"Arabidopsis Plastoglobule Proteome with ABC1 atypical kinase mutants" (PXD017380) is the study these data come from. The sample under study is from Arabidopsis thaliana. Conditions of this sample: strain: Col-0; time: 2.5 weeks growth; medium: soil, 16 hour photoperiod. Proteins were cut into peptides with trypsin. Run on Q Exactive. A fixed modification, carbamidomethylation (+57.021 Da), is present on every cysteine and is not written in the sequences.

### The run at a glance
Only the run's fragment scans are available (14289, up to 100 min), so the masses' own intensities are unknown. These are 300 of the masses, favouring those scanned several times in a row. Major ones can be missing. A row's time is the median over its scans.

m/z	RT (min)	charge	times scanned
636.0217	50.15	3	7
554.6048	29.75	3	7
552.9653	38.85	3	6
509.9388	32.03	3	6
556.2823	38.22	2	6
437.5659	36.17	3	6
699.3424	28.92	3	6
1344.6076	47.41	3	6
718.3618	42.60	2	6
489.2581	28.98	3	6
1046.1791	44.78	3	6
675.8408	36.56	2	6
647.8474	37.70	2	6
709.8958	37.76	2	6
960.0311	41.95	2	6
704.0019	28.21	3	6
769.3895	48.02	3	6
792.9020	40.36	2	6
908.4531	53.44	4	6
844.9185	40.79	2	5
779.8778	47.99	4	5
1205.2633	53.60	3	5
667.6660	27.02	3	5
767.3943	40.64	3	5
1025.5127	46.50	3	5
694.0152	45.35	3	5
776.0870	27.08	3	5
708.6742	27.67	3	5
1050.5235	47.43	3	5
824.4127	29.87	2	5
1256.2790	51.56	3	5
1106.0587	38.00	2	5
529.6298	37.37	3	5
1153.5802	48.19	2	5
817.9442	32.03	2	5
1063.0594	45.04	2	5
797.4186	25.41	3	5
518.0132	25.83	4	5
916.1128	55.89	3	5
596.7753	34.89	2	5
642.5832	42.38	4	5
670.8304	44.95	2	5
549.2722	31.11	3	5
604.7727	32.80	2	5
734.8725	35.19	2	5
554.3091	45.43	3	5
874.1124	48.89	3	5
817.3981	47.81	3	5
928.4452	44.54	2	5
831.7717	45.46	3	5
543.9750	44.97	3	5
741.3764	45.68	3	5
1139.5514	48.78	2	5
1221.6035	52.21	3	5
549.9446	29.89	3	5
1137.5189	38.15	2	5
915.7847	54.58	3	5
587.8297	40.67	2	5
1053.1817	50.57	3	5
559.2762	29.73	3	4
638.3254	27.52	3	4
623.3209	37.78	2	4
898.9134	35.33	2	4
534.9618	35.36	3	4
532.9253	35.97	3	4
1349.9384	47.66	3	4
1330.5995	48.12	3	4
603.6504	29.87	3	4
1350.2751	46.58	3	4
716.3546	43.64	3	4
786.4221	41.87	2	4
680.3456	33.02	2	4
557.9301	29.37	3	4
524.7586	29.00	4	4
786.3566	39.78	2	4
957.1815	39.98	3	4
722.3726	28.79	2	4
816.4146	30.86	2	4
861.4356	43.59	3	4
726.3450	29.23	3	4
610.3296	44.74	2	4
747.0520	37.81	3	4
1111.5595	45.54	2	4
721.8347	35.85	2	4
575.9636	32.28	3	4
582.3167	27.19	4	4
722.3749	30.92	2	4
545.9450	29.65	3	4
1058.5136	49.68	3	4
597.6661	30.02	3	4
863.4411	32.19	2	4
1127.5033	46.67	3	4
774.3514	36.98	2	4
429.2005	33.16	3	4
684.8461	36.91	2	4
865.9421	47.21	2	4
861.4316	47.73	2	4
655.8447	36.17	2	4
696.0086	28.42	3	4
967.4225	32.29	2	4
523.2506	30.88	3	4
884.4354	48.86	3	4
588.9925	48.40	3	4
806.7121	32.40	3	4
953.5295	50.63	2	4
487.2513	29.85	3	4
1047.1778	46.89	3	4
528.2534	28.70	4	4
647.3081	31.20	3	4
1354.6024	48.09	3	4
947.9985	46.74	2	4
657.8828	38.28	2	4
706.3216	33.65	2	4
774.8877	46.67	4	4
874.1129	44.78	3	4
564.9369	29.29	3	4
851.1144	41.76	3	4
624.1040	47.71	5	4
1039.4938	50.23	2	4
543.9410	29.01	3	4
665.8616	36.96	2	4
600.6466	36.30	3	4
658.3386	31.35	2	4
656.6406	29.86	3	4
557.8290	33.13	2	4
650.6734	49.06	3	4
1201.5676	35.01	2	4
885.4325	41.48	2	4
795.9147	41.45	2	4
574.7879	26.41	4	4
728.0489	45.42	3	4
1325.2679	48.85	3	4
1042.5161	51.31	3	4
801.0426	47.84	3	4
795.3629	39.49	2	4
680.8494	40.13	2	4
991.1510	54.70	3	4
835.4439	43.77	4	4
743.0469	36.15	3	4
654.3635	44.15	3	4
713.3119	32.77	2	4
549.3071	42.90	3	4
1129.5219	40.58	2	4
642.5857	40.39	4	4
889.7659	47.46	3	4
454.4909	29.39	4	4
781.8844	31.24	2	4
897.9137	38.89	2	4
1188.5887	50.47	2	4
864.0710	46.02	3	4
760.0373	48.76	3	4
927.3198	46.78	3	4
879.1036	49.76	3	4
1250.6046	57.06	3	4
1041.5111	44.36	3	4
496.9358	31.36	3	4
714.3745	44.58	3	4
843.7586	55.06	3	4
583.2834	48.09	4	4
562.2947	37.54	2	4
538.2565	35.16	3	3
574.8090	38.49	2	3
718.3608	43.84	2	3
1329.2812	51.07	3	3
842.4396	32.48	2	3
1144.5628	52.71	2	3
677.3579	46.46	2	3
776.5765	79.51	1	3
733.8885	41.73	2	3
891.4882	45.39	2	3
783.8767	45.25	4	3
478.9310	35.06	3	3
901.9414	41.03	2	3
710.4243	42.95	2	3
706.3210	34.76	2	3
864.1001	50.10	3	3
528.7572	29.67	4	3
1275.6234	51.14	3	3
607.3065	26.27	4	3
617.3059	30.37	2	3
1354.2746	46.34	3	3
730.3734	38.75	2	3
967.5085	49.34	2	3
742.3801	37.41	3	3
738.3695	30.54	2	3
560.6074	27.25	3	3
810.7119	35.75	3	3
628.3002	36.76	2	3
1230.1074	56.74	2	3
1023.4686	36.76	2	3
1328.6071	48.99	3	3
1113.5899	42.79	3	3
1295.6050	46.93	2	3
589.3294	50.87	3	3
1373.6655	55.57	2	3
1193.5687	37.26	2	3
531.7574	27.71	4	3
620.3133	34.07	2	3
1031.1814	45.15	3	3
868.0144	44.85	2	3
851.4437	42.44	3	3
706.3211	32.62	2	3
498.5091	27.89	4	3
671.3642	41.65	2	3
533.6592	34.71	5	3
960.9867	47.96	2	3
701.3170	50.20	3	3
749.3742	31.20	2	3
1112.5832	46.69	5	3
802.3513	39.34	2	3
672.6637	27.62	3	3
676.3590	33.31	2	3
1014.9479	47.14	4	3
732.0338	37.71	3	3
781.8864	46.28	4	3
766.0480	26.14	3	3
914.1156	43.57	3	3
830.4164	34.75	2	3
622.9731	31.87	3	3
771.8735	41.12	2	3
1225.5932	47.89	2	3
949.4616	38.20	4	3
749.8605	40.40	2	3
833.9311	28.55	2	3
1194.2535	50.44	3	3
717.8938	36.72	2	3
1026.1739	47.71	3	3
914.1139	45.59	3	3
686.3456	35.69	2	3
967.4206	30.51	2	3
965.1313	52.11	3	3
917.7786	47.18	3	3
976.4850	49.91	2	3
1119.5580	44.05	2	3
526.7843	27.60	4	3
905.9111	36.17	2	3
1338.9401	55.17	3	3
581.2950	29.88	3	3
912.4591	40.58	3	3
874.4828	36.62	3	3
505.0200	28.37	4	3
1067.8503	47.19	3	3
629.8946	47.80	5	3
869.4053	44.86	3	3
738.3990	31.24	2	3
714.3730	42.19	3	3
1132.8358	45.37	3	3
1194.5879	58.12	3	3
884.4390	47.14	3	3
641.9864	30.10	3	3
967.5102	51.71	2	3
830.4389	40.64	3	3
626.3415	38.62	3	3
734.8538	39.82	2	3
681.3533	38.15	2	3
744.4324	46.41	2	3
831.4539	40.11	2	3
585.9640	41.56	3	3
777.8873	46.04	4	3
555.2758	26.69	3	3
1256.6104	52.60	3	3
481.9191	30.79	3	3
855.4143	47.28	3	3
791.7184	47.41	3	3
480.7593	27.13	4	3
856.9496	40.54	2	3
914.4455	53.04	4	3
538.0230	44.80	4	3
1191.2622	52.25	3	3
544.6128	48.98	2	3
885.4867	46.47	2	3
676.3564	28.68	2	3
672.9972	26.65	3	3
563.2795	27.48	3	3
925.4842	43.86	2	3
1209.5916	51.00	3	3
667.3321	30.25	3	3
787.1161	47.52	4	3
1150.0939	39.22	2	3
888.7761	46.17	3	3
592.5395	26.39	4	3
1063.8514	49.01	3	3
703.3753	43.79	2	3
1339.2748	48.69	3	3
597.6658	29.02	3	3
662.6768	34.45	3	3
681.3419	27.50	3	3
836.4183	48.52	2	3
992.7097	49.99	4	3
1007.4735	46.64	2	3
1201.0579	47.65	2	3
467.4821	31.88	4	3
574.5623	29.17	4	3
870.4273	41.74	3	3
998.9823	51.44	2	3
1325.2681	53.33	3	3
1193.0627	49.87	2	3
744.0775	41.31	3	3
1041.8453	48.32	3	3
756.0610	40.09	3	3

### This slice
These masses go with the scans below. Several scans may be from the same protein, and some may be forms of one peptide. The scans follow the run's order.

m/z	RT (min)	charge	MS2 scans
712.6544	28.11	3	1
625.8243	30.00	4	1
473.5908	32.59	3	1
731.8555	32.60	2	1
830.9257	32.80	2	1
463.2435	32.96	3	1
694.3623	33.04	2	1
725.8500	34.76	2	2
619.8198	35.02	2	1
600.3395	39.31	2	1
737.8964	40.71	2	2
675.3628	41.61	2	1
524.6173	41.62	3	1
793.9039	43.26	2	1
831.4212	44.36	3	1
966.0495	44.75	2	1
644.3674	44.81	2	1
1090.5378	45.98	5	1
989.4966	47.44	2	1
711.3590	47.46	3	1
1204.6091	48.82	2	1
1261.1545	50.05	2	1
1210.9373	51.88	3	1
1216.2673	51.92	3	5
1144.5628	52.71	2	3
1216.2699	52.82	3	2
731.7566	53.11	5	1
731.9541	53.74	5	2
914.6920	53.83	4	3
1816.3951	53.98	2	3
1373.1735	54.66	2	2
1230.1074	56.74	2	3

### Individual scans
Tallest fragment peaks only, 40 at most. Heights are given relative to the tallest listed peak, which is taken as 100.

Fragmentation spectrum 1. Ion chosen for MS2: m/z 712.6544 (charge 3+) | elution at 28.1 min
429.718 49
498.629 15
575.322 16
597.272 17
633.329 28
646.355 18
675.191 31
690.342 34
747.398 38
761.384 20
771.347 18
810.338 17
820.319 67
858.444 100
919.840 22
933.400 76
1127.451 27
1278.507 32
Call: (ac)-M(ox)DRTEEIEESPAGPSSGSAK
Probability: 90%
Fragment annotation:
y10	858.444
b7	933.400
b6	820.319
y10²⁺	429.718
y8	690.342
b10	1278.507
y7	633.329
y9	761.384

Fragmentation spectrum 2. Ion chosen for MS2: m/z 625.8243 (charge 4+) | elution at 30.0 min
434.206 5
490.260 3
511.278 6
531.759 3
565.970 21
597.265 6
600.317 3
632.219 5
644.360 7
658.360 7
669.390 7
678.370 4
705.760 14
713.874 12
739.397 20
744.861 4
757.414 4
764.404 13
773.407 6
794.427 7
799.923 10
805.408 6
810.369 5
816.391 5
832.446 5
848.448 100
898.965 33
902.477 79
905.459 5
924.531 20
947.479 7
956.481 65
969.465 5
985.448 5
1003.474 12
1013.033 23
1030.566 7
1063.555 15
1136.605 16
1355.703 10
Call: SVSTTLDTPATASTHKPFPAEVSR
Probability: 99%
Fragment annotation:
b17²⁺	848.448
y8	902.477
y18²⁺	956.481
y17²⁺	898.965
y19²⁺	1013.033
y16³⁺	565.970
y20²⁺	1063.555
y14²⁺	764.404
y13²⁺	713.874
y15²⁺	799.923
y12	1355.703
y9	1030.566
y18-H2O²⁺	947.479
y6	658.360
b8	805.408
y12²⁺	678.370
y4	490.260

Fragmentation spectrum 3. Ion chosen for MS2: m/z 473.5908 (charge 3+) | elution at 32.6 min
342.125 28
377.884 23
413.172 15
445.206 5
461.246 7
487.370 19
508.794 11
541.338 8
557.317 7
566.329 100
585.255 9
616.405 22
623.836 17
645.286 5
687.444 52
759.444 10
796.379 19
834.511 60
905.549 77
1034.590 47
Call: ATDPEAFAELKVK
Probability: 99%
Fragment annotation:
y10²⁺	566.329
y8	905.549
y7	834.511
y6	687.444
y9	1034.590
y10³⁺	377.884
y5	616.405
y11²⁺	623.836
y9-H2O²⁺	508.794
b6	585.255
y10-H2O²⁺	557.317
internal PEAF	445.206
internal PEAFAE	645.286

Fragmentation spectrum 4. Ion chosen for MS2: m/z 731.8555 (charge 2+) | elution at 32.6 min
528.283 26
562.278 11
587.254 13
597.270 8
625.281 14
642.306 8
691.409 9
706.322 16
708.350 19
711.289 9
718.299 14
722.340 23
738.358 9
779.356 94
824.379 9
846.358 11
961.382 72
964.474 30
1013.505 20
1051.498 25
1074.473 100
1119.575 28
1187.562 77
Call: SYAQHMQDLIKE
Probability: 99%
Fragment annotation:
b9	1074.473
b10	1187.562
b8	961.382
y8	1013.505
b6	718.299
b5	587.254
y9-H2O²⁺	562.278
b7	846.358

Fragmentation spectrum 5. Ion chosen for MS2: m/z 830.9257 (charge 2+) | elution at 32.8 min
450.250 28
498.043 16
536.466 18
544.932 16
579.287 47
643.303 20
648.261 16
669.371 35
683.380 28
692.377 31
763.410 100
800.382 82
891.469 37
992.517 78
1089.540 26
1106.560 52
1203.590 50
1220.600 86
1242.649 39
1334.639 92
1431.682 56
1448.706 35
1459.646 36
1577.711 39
Call: LVNNNNTQALEQFR
Probability: 99%
Fragment annotation:
y6	763.410
y11	1334.639
y10	1220.600
y8	992.517
y12-NH3	1431.682
y9	1106.560
y10-NH3	1203.590
y4	579.287
y7	891.469
y12	1448.706
y5	692.377
y3	450.250
y9-NH3	1089.540

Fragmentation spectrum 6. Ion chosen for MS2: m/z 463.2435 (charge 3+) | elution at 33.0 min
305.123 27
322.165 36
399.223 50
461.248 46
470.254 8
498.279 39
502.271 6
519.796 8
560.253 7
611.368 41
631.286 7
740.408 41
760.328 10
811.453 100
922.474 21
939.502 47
Call: WYVQAELVHSR
Probability: 99%
Fragment annotation:
y7	811.453
y8	939.502
y8-H2O²⁺	461.248
y5	611.368
y6	740.408
y4	498.279
y8-NH3	922.474
b6-NH3	760.328
y8²⁺	470.254
y9²⁺	519.796
b4-NH3	560.253
b5-NH3	631.286

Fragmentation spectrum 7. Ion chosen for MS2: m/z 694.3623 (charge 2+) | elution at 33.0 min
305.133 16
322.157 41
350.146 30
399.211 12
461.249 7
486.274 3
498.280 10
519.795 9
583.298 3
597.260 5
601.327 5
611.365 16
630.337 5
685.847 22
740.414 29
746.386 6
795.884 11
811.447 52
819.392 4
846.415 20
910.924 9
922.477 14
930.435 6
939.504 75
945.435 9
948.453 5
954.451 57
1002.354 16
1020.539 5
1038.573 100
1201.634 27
Same neutral mass as scan 6, in a different charge state and at about the same time. Shared peaks include scan 6's y4, y5, y6, y7, y8 and y9²⁺.
Call: WYVQAELVHSR
Probability: 99%
Fragment annotation:
y9	1038.573
y8	939.504
y7	811.447
a2	322.157
b2	350.146
y6	740.414
y10	1201.634
precursor-NH3²⁺	685.847
y5	611.365
y8-NH3	922.477
y3	399.211
y4	498.280
y9²⁺	519.795
y8-H2O²⁺	461.249
y10²⁺	601.327

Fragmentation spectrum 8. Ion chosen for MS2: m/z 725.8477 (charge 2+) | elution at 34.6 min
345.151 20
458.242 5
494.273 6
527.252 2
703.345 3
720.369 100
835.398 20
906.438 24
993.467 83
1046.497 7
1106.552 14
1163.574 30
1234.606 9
Call: DTAGLSADPETFAR
Probability: 99%
Fragment annotation:
y6	720.369
y9	993.467
y11	1163.574
y8	906.438
y7	835.398
y10	1106.552
y12	1234.606
y4	494.273
y6-NH3	703.345
b6-H2O	527.252

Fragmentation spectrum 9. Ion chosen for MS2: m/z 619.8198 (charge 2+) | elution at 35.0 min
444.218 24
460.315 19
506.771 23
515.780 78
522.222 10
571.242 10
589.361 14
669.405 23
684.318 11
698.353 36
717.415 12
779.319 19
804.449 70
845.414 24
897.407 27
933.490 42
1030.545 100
Call: (pyro)-QPPESQELLSK
Probability: 99%
Fragment annotation:
y9	1030.545
y9²⁺	515.780
y7	804.449
y8	933.490
y9-H2O²⁺	506.771
b7	779.319
y4	460.315
y5	589.361
y6	717.415
internal PESQEL	684.318
b5	522.222
internal PESQE	571.242

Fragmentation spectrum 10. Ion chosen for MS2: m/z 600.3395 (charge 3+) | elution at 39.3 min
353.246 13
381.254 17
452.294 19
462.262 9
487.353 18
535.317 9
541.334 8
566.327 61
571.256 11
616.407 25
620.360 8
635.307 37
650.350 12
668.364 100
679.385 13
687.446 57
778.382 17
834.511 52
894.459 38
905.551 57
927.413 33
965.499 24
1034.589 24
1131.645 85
Against scan 3, this peptide measures about 380.25 Da heavier. Recurring here: that scan's y5, y6, y7, y8, y9 and y10²⁺. Shifted by that mass: that scan's b6 to 965.499 (b10 here).
Call: PLGLATDPEAFAELKVK
Probability: 99%
Fragment annotation:
b7	668.364
y10	1131.645
y10²⁺	566.327
y8	905.551
y6	687.446
y7	834.511
b9	894.459
y5	616.407
b10	965.499
y9	1034.589
b5	452.294
y4	487.353
b4	381.254
b7-H2O	650.350
b6-H2O	535.317

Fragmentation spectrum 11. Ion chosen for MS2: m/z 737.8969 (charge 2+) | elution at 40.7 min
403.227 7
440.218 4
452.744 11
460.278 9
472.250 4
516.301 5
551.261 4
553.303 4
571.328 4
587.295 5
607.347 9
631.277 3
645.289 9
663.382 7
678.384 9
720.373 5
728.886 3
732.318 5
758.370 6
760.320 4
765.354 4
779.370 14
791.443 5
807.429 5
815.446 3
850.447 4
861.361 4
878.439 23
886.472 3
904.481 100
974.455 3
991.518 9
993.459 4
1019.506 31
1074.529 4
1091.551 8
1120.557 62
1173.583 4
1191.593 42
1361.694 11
Call: LGLATDPEAFAELK
Probability: 99%
Fragment annotation:
y8	904.481
y10	1120.557
y11	1191.593
y9	1019.506
y8²⁺	452.744
y13	1361.694
internal PEAFAE	645.289
y6	678.384
y4	460.278
y5	607.347
y7	807.429
y11-H2O²⁺	587.295
y11-H2O	1173.583
b6-H2O	553.303
precursor-H2O²⁺	728.886
y8-H2O	886.472

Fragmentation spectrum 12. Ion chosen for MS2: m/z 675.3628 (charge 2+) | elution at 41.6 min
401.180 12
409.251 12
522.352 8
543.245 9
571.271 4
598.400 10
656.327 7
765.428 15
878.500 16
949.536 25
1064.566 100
Call: VWDALNELYVK
Probability: 99%
Fragment annotation:
y9	1064.566
y8	949.536
y7	878.500
y6	765.428
b3	401.180
y3	409.251

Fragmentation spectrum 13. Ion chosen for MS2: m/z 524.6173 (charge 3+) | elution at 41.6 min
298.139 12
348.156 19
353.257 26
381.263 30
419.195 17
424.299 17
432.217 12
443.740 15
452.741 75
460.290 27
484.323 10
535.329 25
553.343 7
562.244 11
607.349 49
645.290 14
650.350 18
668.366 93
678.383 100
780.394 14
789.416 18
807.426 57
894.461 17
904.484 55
Relative to scan 11, this peptide measures about 97.05 Da heavier. Recurring here: scan 11's y5, y6, y7, y8 and y8²⁺.
Call: PLGLATDPEAFAELK
Probability: 90%
Fragment annotation:
y6	678.383
b7	668.366
y8²⁺	452.741
y7	807.426
y8	904.484
y5	607.349
b6-H2O	535.329
internal EAF	348.156
b7-H2O	650.350
y7-H2O	789.416
b9	894.461
internal EAFA	419.195
y8-H2O²⁺	443.740
internal PEAFAE	645.290
internal PEA	298.139
b6	553.343

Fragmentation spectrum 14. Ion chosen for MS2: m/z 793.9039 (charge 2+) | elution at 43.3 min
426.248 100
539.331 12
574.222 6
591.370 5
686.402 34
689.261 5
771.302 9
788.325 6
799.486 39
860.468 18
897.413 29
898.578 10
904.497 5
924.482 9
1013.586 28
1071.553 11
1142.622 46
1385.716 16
Call: NSGWEDVIFIPPGR
Probability: 99%
Fragment annotation:
y4	426.248
y10	1142.622
y7	799.486
y6	686.402
y9	1013.586
y12	1385.716
y5	539.331
b7-NH3	771.302
b5	574.222
b7	788.325
b6	689.261

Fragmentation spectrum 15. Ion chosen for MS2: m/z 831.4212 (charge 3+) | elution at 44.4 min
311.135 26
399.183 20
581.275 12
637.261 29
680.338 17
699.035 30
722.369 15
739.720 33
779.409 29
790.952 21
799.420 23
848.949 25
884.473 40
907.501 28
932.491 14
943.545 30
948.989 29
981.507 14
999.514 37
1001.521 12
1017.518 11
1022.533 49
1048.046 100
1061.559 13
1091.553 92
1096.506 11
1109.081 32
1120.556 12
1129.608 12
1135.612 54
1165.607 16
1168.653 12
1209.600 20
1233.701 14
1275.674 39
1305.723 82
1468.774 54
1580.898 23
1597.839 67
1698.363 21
Call: YFSPTEAVEYGIIDKVVYNER
Probability: 99%
Fragment annotation:
y18²⁺	1048.046
y19²⁺	1091.553
y11	1305.723
y13	1597.839
y12	1468.774
y9	1135.612
y8	1022.533
y15²⁺	884.473
y17²⁺	999.514
y18³⁺	699.035
y16²⁺	948.989
y6	779.409
y7	907.501
b2	311.135
y14²⁺	848.949
y13²⁺	799.420
y5	680.338
y4	581.275

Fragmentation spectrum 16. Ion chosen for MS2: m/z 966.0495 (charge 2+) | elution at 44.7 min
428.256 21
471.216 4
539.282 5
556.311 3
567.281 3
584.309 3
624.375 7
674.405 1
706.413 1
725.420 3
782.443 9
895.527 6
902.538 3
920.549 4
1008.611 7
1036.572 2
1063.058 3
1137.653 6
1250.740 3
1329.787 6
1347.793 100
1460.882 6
Call: GLANDLPLELIGTPVPPSK
Probability: 99%
Fragment annotation:
y13	1347.793
y4	428.256
y8	782.443
y6	624.375
y10	1008.611
y14	1460.882
y11	1137.653
y13-H2O	1329.787
y9	895.527
b5	471.216
y12	1250.740
y7	725.420
b6	584.309
b6-NH3	567.281
a6	556.311
b10	1036.572
y13²⁺	674.405

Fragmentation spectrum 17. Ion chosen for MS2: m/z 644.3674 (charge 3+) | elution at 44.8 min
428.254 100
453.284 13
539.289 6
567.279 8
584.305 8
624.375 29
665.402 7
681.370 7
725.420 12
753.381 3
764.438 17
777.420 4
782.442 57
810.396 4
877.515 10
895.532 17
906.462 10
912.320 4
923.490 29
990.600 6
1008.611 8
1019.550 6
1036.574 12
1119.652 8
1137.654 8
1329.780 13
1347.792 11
Same neutral mass as scan 16, in a different charge state and at about the same time. Shared peaks include that scan's y4, y6, y7, y8, y9, y10, y11 and y13.
Call: GLANDLPLELIGTPVPPSK
Probability: 90%
Fragment annotation:
y4	428.254
y8	782.442
y6	624.375
b9	923.490
y9	895.532
y8-H2O	764.438
y13-H2O	1329.780
b10	1036.574
y7	725.420
y13	1347.792
b9-NH3	906.462
y9-H2O	877.515
b6-NH3	567.279
y11	1137.654
y10	1008.611
b6	584.305
y11-H2O	1119.652
y10-H2O	990.600
b10-NH3	1019.550
b8-NH3	777.420

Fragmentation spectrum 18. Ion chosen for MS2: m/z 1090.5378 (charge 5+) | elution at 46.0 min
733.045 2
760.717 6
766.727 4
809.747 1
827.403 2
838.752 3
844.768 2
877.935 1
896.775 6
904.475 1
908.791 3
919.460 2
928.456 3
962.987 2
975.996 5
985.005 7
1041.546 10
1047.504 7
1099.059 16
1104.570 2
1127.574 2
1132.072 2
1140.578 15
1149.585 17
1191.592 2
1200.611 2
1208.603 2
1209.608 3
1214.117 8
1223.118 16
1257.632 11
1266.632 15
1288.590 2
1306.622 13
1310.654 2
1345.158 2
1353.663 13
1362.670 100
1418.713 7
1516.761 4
Call: none found

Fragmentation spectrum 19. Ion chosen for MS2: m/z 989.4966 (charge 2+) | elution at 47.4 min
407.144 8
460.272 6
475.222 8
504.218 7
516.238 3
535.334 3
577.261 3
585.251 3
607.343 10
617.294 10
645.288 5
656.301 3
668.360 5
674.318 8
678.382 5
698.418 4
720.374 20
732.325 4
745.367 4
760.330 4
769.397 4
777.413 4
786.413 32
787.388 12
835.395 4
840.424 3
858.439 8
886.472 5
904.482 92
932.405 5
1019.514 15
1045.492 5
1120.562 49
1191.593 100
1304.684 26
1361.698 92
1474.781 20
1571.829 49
Against scan 13, the neutral mass is about 406.15 Da heavier. Shared peaks include scan 13's y5, y6 and y8.
Call: GSFDPLGLATDPEAFAELK
Probability: 99%
Fragment annotation:
y11	1191.593
y8	904.482
y13	1361.698
y15	1571.829
y10	1120.562
y15²⁺	786.413
y12	1304.684
y14	1474.781
y9	1019.514
b8	787.388
y5	607.343
b6	617.294
b9	858.439
b7	674.318
b5	504.218
y4	460.272
y6	678.382
y8-H2O	886.472
internal PEAFAE	645.288
b8-H2O	769.397
y15-H2O²⁺	777.413
b9-H2O	840.424
b7-H2O	656.301

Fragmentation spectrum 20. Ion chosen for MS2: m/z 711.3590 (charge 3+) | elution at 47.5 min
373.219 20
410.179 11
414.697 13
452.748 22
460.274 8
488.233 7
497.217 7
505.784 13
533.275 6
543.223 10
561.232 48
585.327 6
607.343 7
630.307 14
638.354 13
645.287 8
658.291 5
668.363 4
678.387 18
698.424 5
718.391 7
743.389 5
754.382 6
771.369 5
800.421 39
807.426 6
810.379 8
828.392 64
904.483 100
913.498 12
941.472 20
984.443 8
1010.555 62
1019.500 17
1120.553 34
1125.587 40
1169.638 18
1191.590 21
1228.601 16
Relative to scan 19, the neutral mass is about 154.08 Da heavier. The peaks in common include scan 19's y4, y5, y6, y8, y9, y10 and y11. Moved by the same mass: that scan's b5 to 658.291 (b7 here), b6 to 771.369 (b8 here), b7 to 828.392 (b9 here), b8 to 941.472 (b10 here).
Call: PGGSFDPLGLATDPEAFAELK
Probability: 99%
Fragment annotation:
y8	904.483
b9	828.392
b6	561.232
y10	1120.553
y8²⁺	452.748
y11	1191.590
b10	941.472
y6	678.387
y9	1019.500
b13	1228.601
b6-H2O	543.223
internal PEAFAE	645.287
b9-H2O	810.379
y4	460.274
y5	607.343
y7	807.426
b8	771.369
b7	658.291

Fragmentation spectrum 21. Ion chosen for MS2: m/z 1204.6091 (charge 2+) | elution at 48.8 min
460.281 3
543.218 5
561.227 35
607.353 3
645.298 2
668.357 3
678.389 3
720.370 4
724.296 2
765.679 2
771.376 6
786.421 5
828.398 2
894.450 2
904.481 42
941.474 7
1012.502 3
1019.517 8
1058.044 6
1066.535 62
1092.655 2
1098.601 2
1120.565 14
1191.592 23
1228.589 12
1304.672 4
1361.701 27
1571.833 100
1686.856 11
Against scan 20, the neutral mass is about 276.15 Da heavier. Recurring here: that scan's y4, y5, y6, y8, y9, y10 and y11.
Call: LYPGGSFDPLGLATDPEAFAELK
Probability: 99%
Fragment annotation:
y15	1571.833
y21²⁺	1066.535
y8	904.481
y13	1361.701
y11	1191.592
y10	1120.565
y16	1686.856
y9	1019.517
y15²⁺	786.421
y12	1304.672
y4	460.281
y6	678.389
y5	607.353

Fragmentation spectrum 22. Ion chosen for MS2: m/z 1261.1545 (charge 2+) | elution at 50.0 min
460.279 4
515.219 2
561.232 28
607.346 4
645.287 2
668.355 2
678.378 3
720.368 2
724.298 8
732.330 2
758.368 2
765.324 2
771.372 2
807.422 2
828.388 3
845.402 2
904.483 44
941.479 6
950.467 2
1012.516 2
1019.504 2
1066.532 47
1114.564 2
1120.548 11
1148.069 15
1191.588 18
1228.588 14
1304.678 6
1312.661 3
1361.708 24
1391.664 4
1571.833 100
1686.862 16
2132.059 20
Against scan 21, the neutral mass is about 113.09 Da heavier. Shared peaks include scan 21's y9, y10, y11, y12, y13, y15, y16 and y21²⁺.
Call: LLYPGGSFDPLGLATDPEAFAELK
Probability: 99%
Fragment annotation:
y15	1571.833
y21²⁺	1066.532
y8	904.483
internal PGGSFD	561.232
y13	1361.708
y21	2132.059
y11	1191.588
y16	1686.862
y22²⁺	1148.069
y10	1120.548
y12	1304.678
y5	607.346
y4	460.279
y6	678.378
y9	1019.504
internal PEAFAE	645.287
b9	950.467
y7	807.422

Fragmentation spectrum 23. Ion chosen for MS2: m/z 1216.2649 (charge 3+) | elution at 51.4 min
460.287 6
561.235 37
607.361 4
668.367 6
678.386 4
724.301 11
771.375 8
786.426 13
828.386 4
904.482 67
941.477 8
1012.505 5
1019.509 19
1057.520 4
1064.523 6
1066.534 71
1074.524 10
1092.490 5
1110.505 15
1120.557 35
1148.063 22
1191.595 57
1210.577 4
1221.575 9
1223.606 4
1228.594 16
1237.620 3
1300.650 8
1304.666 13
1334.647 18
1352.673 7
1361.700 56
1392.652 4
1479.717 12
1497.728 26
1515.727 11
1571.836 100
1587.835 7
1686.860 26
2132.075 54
Call: unassigned

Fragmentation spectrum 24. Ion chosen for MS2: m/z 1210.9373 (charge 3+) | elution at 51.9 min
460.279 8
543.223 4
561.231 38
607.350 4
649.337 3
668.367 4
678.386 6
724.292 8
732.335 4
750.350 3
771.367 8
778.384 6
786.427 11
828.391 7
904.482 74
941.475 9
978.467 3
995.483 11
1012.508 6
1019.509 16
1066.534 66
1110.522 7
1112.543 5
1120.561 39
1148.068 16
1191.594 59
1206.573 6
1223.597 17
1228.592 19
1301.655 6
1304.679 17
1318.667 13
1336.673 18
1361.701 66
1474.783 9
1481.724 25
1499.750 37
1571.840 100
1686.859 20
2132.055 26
Compared with scan 22, the neutral mass is about 1109.50 Da heavier. Recurring here: scan 22's y11, y12, y13, y15, y16, y21, y21²⁺ and y22²⁺.
Call: VAGNGPLGEAEDLLYPGGSFDPLGLATDPEAFAELK
Probability: 90%
Fragment annotation:
y15	1571.840
y8	904.482
y13	1361.701
y21²⁺	1066.534
y11	1191.594
y10	1120.561
internal PGGSFD	561.231
b15	1499.750
y21	2132.055
b15-H2O	1481.724
y16	1686.859
b14	1336.673
b13	1223.597
y12	1304.679
y9	1019.509
y22²⁺	1148.068
y25²⁺	1318.667
b11	995.483
y15²⁺	786.427
y14	1474.783
y4	460.279
b12	1110.522
b13-NH3	1206.573
y6	678.386
b9-NH3	778.384
y5	607.350
b11-NH3	978.467
b8-NH3	649.337

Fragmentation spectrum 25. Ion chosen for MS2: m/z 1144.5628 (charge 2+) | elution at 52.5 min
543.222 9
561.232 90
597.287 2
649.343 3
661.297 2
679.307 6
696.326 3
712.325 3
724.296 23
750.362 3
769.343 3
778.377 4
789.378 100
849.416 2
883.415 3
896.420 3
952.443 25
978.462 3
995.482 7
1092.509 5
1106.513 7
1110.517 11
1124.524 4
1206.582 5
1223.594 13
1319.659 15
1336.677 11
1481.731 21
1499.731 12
Relative to scan 24, this peptide measures about 1342.68 Da lighter. The peaks in common include scan 24's b11, b12, b13, b14 and b15. Shifted by that mass: scan 24's y21 to 789.378 (y8 here).
Call: VAGNGPLGEAEDLLYPGGSFDPL
Probability: 60%
Fragment annotation:
y8	789.378
internal PGGSFD	561.232
y9	952.443
b15-H2O	1481.731
b14-NH3	1319.659
b13	1223.594
b15	1499.731
b14	1336.677
b12	1110.517
b11	995.482
b12-H2O	1092.509
b9-NH3	778.377
b11-NH3	978.462
b10-NH3	849.416
internal PLGEAE	597.287

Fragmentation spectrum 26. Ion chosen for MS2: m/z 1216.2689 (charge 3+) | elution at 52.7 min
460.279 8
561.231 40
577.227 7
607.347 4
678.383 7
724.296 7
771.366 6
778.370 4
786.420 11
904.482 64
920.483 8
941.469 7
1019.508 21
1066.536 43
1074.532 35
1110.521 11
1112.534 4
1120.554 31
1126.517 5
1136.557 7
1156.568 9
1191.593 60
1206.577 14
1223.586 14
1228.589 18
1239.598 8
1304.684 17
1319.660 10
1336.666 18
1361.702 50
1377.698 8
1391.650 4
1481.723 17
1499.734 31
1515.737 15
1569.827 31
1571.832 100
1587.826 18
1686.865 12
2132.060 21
Call: not identified

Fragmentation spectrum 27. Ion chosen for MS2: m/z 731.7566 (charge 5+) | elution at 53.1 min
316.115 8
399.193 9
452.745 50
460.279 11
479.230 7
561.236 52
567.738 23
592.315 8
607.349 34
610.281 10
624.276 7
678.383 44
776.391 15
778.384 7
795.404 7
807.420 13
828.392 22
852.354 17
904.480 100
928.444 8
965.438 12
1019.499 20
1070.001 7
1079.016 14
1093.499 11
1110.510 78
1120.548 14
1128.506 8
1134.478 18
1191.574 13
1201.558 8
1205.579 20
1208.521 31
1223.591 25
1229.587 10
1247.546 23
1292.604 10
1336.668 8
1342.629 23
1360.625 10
Call: VAGNGPLGEAEDLLYPGGSFDPLGLATDPEAFAELK with an aluminium ion in place of three protons (+23.958 Da) (unlocalised)
Probability: 40%
Fragment annotation:
y8	904.480
y8²⁺	452.745
y6	678.383
y5	607.349
b14-H2O	1342.629
b13	1247.546
y9	1019.499
b12	1134.478
y10	1120.548
y11	1191.574
y7	807.420
y4	460.279
b14	1360.625
b5	399.193
b7-NH3	592.315
b9-NH3	778.384
b9	795.404
b6-NH3	479.230

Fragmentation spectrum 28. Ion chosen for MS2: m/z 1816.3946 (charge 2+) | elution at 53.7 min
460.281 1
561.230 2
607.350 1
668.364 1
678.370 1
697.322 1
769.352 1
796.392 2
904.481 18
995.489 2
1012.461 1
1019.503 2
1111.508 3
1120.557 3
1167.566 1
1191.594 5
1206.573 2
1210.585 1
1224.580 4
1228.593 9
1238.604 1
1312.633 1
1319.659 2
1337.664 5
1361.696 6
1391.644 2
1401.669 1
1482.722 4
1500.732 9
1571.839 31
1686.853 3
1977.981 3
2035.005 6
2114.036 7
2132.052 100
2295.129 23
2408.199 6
Against scan 22, the neutral mass is about 1110.48 Da heavier. Recurring here: scan 22's y8, y9, y10, y11, y13, y15, y16 and y21.
Call: VAGDGPLGEAEDLLYPGGSFDPLGLATDPEAFAELK
Probability: 90%
Fragment annotation:
y21	2132.052
y15	1571.839
y22	2295.129
y8	904.481
b15	1500.732
y21-H2O	2114.036
y23	2408.199
y13	1361.696
y20	2035.005
b14	1337.664
y11	1191.594
b15-H2O	1482.722
b13	1224.580
b12	1111.508
y10	1120.557
y19	1977.981
y16	1686.853
b14-H2O	1319.659
y9	1019.503
b13-H2O	1206.573
b9	796.392
internal PGGSFD	561.230
y5	607.350
y4	460.281

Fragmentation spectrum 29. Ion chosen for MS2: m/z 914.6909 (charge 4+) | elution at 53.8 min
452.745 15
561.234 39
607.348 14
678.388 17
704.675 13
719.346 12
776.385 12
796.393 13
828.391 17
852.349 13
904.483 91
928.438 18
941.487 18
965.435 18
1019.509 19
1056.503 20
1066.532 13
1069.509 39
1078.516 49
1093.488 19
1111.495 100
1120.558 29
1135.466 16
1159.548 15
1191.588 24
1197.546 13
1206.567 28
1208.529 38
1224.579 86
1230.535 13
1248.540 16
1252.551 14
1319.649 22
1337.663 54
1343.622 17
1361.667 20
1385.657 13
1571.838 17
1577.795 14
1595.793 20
Call: no peptide assigned

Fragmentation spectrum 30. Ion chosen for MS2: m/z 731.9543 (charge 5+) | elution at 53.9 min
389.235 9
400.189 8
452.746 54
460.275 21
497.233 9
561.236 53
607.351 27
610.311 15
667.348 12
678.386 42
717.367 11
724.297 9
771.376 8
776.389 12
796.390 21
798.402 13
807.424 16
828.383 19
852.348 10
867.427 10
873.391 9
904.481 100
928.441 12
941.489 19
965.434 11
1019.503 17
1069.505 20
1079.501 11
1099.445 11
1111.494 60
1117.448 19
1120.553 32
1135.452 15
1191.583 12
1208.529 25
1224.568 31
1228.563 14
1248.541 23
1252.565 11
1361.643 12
Compared with scan 28, the neutral mass is about 23.96 Da heavier. Shared peaks include scan 28's b9, y4, y5, y8, y9, y10 and y11. Moved by the same mass: that scan's b12 to 1135.452, b13 to 1248.541, b14 to 1361.643.
Call: VAGDGPLGEAEDLLYPGGSFDPLGLATDPEAFAELK plus an aluminium ion in place of three protons (+23.958 Da), site not determined
Probability: 90%
Fragment annotation:
y8	904.481
y8²⁺	452.746
internal PGGSFD	561.236
y6	678.386
y10	1120.553
y5	607.351
b13	1248.541
b9	796.390
y4	460.275
b12-H2O	1117.448
y9	1019.503
y7	807.424
b7	610.311
b12	1135.452
b14	1361.643
y11	1191.583
b8	667.348
b10	867.427
y3	389.235
b6	497.233
b5	400.189

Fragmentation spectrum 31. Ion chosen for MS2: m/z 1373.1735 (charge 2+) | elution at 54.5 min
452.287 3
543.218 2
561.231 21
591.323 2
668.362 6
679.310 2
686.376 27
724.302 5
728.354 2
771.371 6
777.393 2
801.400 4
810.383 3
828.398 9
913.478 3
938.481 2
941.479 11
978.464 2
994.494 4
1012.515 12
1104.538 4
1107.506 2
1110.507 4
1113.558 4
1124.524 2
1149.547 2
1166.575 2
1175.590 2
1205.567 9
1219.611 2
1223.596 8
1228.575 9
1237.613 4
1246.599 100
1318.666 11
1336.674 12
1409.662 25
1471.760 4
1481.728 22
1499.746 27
Compared with scan 24, the neutral mass is about 885.46 Da lighter. The peaks in common include that scan's b12, b13, b14 and b15. Shifted by that mass: that scan's y15 to 686.376 (y7 here), y16 to 801.400 (y8 here), y21 to 1246.599 (y13 here).
Call: VAGNGPLGEAEDLLYPGGSFDPLGLATD
Probability: 90%
Fragment annotation:
y13	1246.599
b15	1499.746
y7	686.376
y14	1409.662
b15-H2O	1481.728
internal PGGSFD	561.231
b14	1336.674
b14-H2O	1318.666
b13-H2O	1205.567
y13-H2O	1228.575
b13	1223.596
y7-H2O	668.362
b12	1110.507
y8	801.400
internal PLGLA	452.287
b9-H2O	777.393
b11-NH3	978.464
y12	1149.547
b7-H2O	591.323

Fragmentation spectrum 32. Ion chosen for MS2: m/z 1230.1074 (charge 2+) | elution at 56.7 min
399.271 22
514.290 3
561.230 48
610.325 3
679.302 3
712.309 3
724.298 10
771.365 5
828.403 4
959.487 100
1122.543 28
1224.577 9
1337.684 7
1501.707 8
Compared with scan 28, this peptide measures about 1172.57 Da lighter. The peaks in common include that scan's b13 and b14. Shifted by that mass: scan 28's y16 to 514.290 (y5 here), y21 to 959.487 (y10 here), y22 to 1122.543 (y11 here).
Call: VAGDGPLGEAEDLLYPGGSFDPLGL
Probability: 60%
Fragment annotation:
y10	959.487
internal PGGSFD	561.230
y11	1122.543
b13	1224.577
b14	1337.684
y5	514.290
b7	610.325

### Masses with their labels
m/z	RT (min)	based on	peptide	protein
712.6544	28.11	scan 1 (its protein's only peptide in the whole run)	(ac)-M(ox)DRTEEIEESPAGPSSGSAK	At4g33625 (Q8GXK1) (rests on one peptide)
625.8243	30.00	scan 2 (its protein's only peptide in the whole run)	SVSTTLDTPATASTHKPFPAEVSR	GLUTRBP (rests on one peptide)
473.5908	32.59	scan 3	ATDPEAFAELKVK	LHCB1.1 (or a close relative)
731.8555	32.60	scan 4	SYAQHMQDLIKE	TIC22
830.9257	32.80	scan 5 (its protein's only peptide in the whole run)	LVNNNNTQALEQFR	GNAT4 (rests on one peptide)
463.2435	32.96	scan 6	WYVQAELVHSR	LHCA5
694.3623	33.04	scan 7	WYVQAELVHSR	LHCA5
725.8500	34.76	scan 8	DTAGLSADPETFAR	LHCB1.1 (or a close relative)
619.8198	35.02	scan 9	(pyro)-QPPESQELLSK	hypothetical protein (A0A654FJC0)
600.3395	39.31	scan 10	PLGLATDPEAFAELKVK	LHCB1.1 (or a close relative)
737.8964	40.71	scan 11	LGLATDPEAFAELK	LHCB1.1 (or a close relative)
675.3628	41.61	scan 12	VWDALNELYVK	CLPP2
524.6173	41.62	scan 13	PLGLATDPEAFAELK	LHCB1.1 (or a close relative)
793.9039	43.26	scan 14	NSGWEDVIFIPPGR	TIC22
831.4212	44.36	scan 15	YFSPTEAVEYGIIDKVVYNER	CLPR4
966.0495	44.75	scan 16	GLANDLPLELIGTPVPPSK	AOC1
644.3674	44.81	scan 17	GLANDLPLELIGTPVPPSK	AOC1
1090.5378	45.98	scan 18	not assigned	-
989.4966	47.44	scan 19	GSFDPLGLATDPEAFAELK	LHCB1.1 (or a close relative)
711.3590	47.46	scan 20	PGGSFDPLGLATDPEAFAELK	LHCB1.1 (or a close relative)
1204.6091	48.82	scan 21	LYPGGSFDPLGLATDPEAFAELK	LHCB1.1 (or a close relative)
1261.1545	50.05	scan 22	LLYPGGSFDPLGLATDPEAFAELK	LHCB1.1 (or a close relative)
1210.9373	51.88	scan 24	VAGNGPLGEAEDLLYPGGSFDPLGLATDPEAFAELK	LHCB1.1 (or a close relative)
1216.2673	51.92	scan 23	not assigned	-
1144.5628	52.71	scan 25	VAGNGPLGEAEDLLYPGGSFDPL (uncertain)	LHCB1.1 (or a close relative), if the peptide is right
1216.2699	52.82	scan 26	not assigned	-
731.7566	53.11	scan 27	VAGNGPLGEAEDLLYPGGSFDPLGLATDPEAFAELK, carrying an aluminium ion in place of three protons (+23.958 Da) at an undetermined site (only a guess)	LHCB1.1 (or a close relative), if the peptide is right
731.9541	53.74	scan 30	VAGDGPLGEAEDLLYPGGSFDPLGLATDPEAFAELK with an aluminium ion in place of three protons (+23.958 Da) (unlocalised)	LHCB1.1 (or a close relative)
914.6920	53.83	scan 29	not assigned	-
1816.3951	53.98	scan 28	VAGDGPLGEAEDLLYPGGSFDPLGLATDPEAFAELK	LHCB1.1 (or a close relative)
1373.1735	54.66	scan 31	VAGNGPLGEAEDLLYPGGSFDPLGLATD	LHCB1.1 (or a close relative)
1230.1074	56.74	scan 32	VAGDGPLGEAEDLLYPGGSFDPLGL (uncertain)	LHCB1.1 (or a close relative), if the peptide is right

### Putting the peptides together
- Scans 3, 8, 10, 11, 13, 19, 20, 21, 22, 24, 28, 30 and 31: 12 peptides of Chlorophyll a-b binding protein 2, chloroplastic (LHCB1.1, P0CJ48). These scans cover residues 81-94 and 177-214 of its 267 residues. Each could also come from a close relative. Scans 25, 27 and 32 may belong here too.
- Scans 4 and 14: 2 peptides of Protein TIC 22, chloroplastic (TIC22, Q9SZB2). These scans cover residues 243-268 of its 268 residues.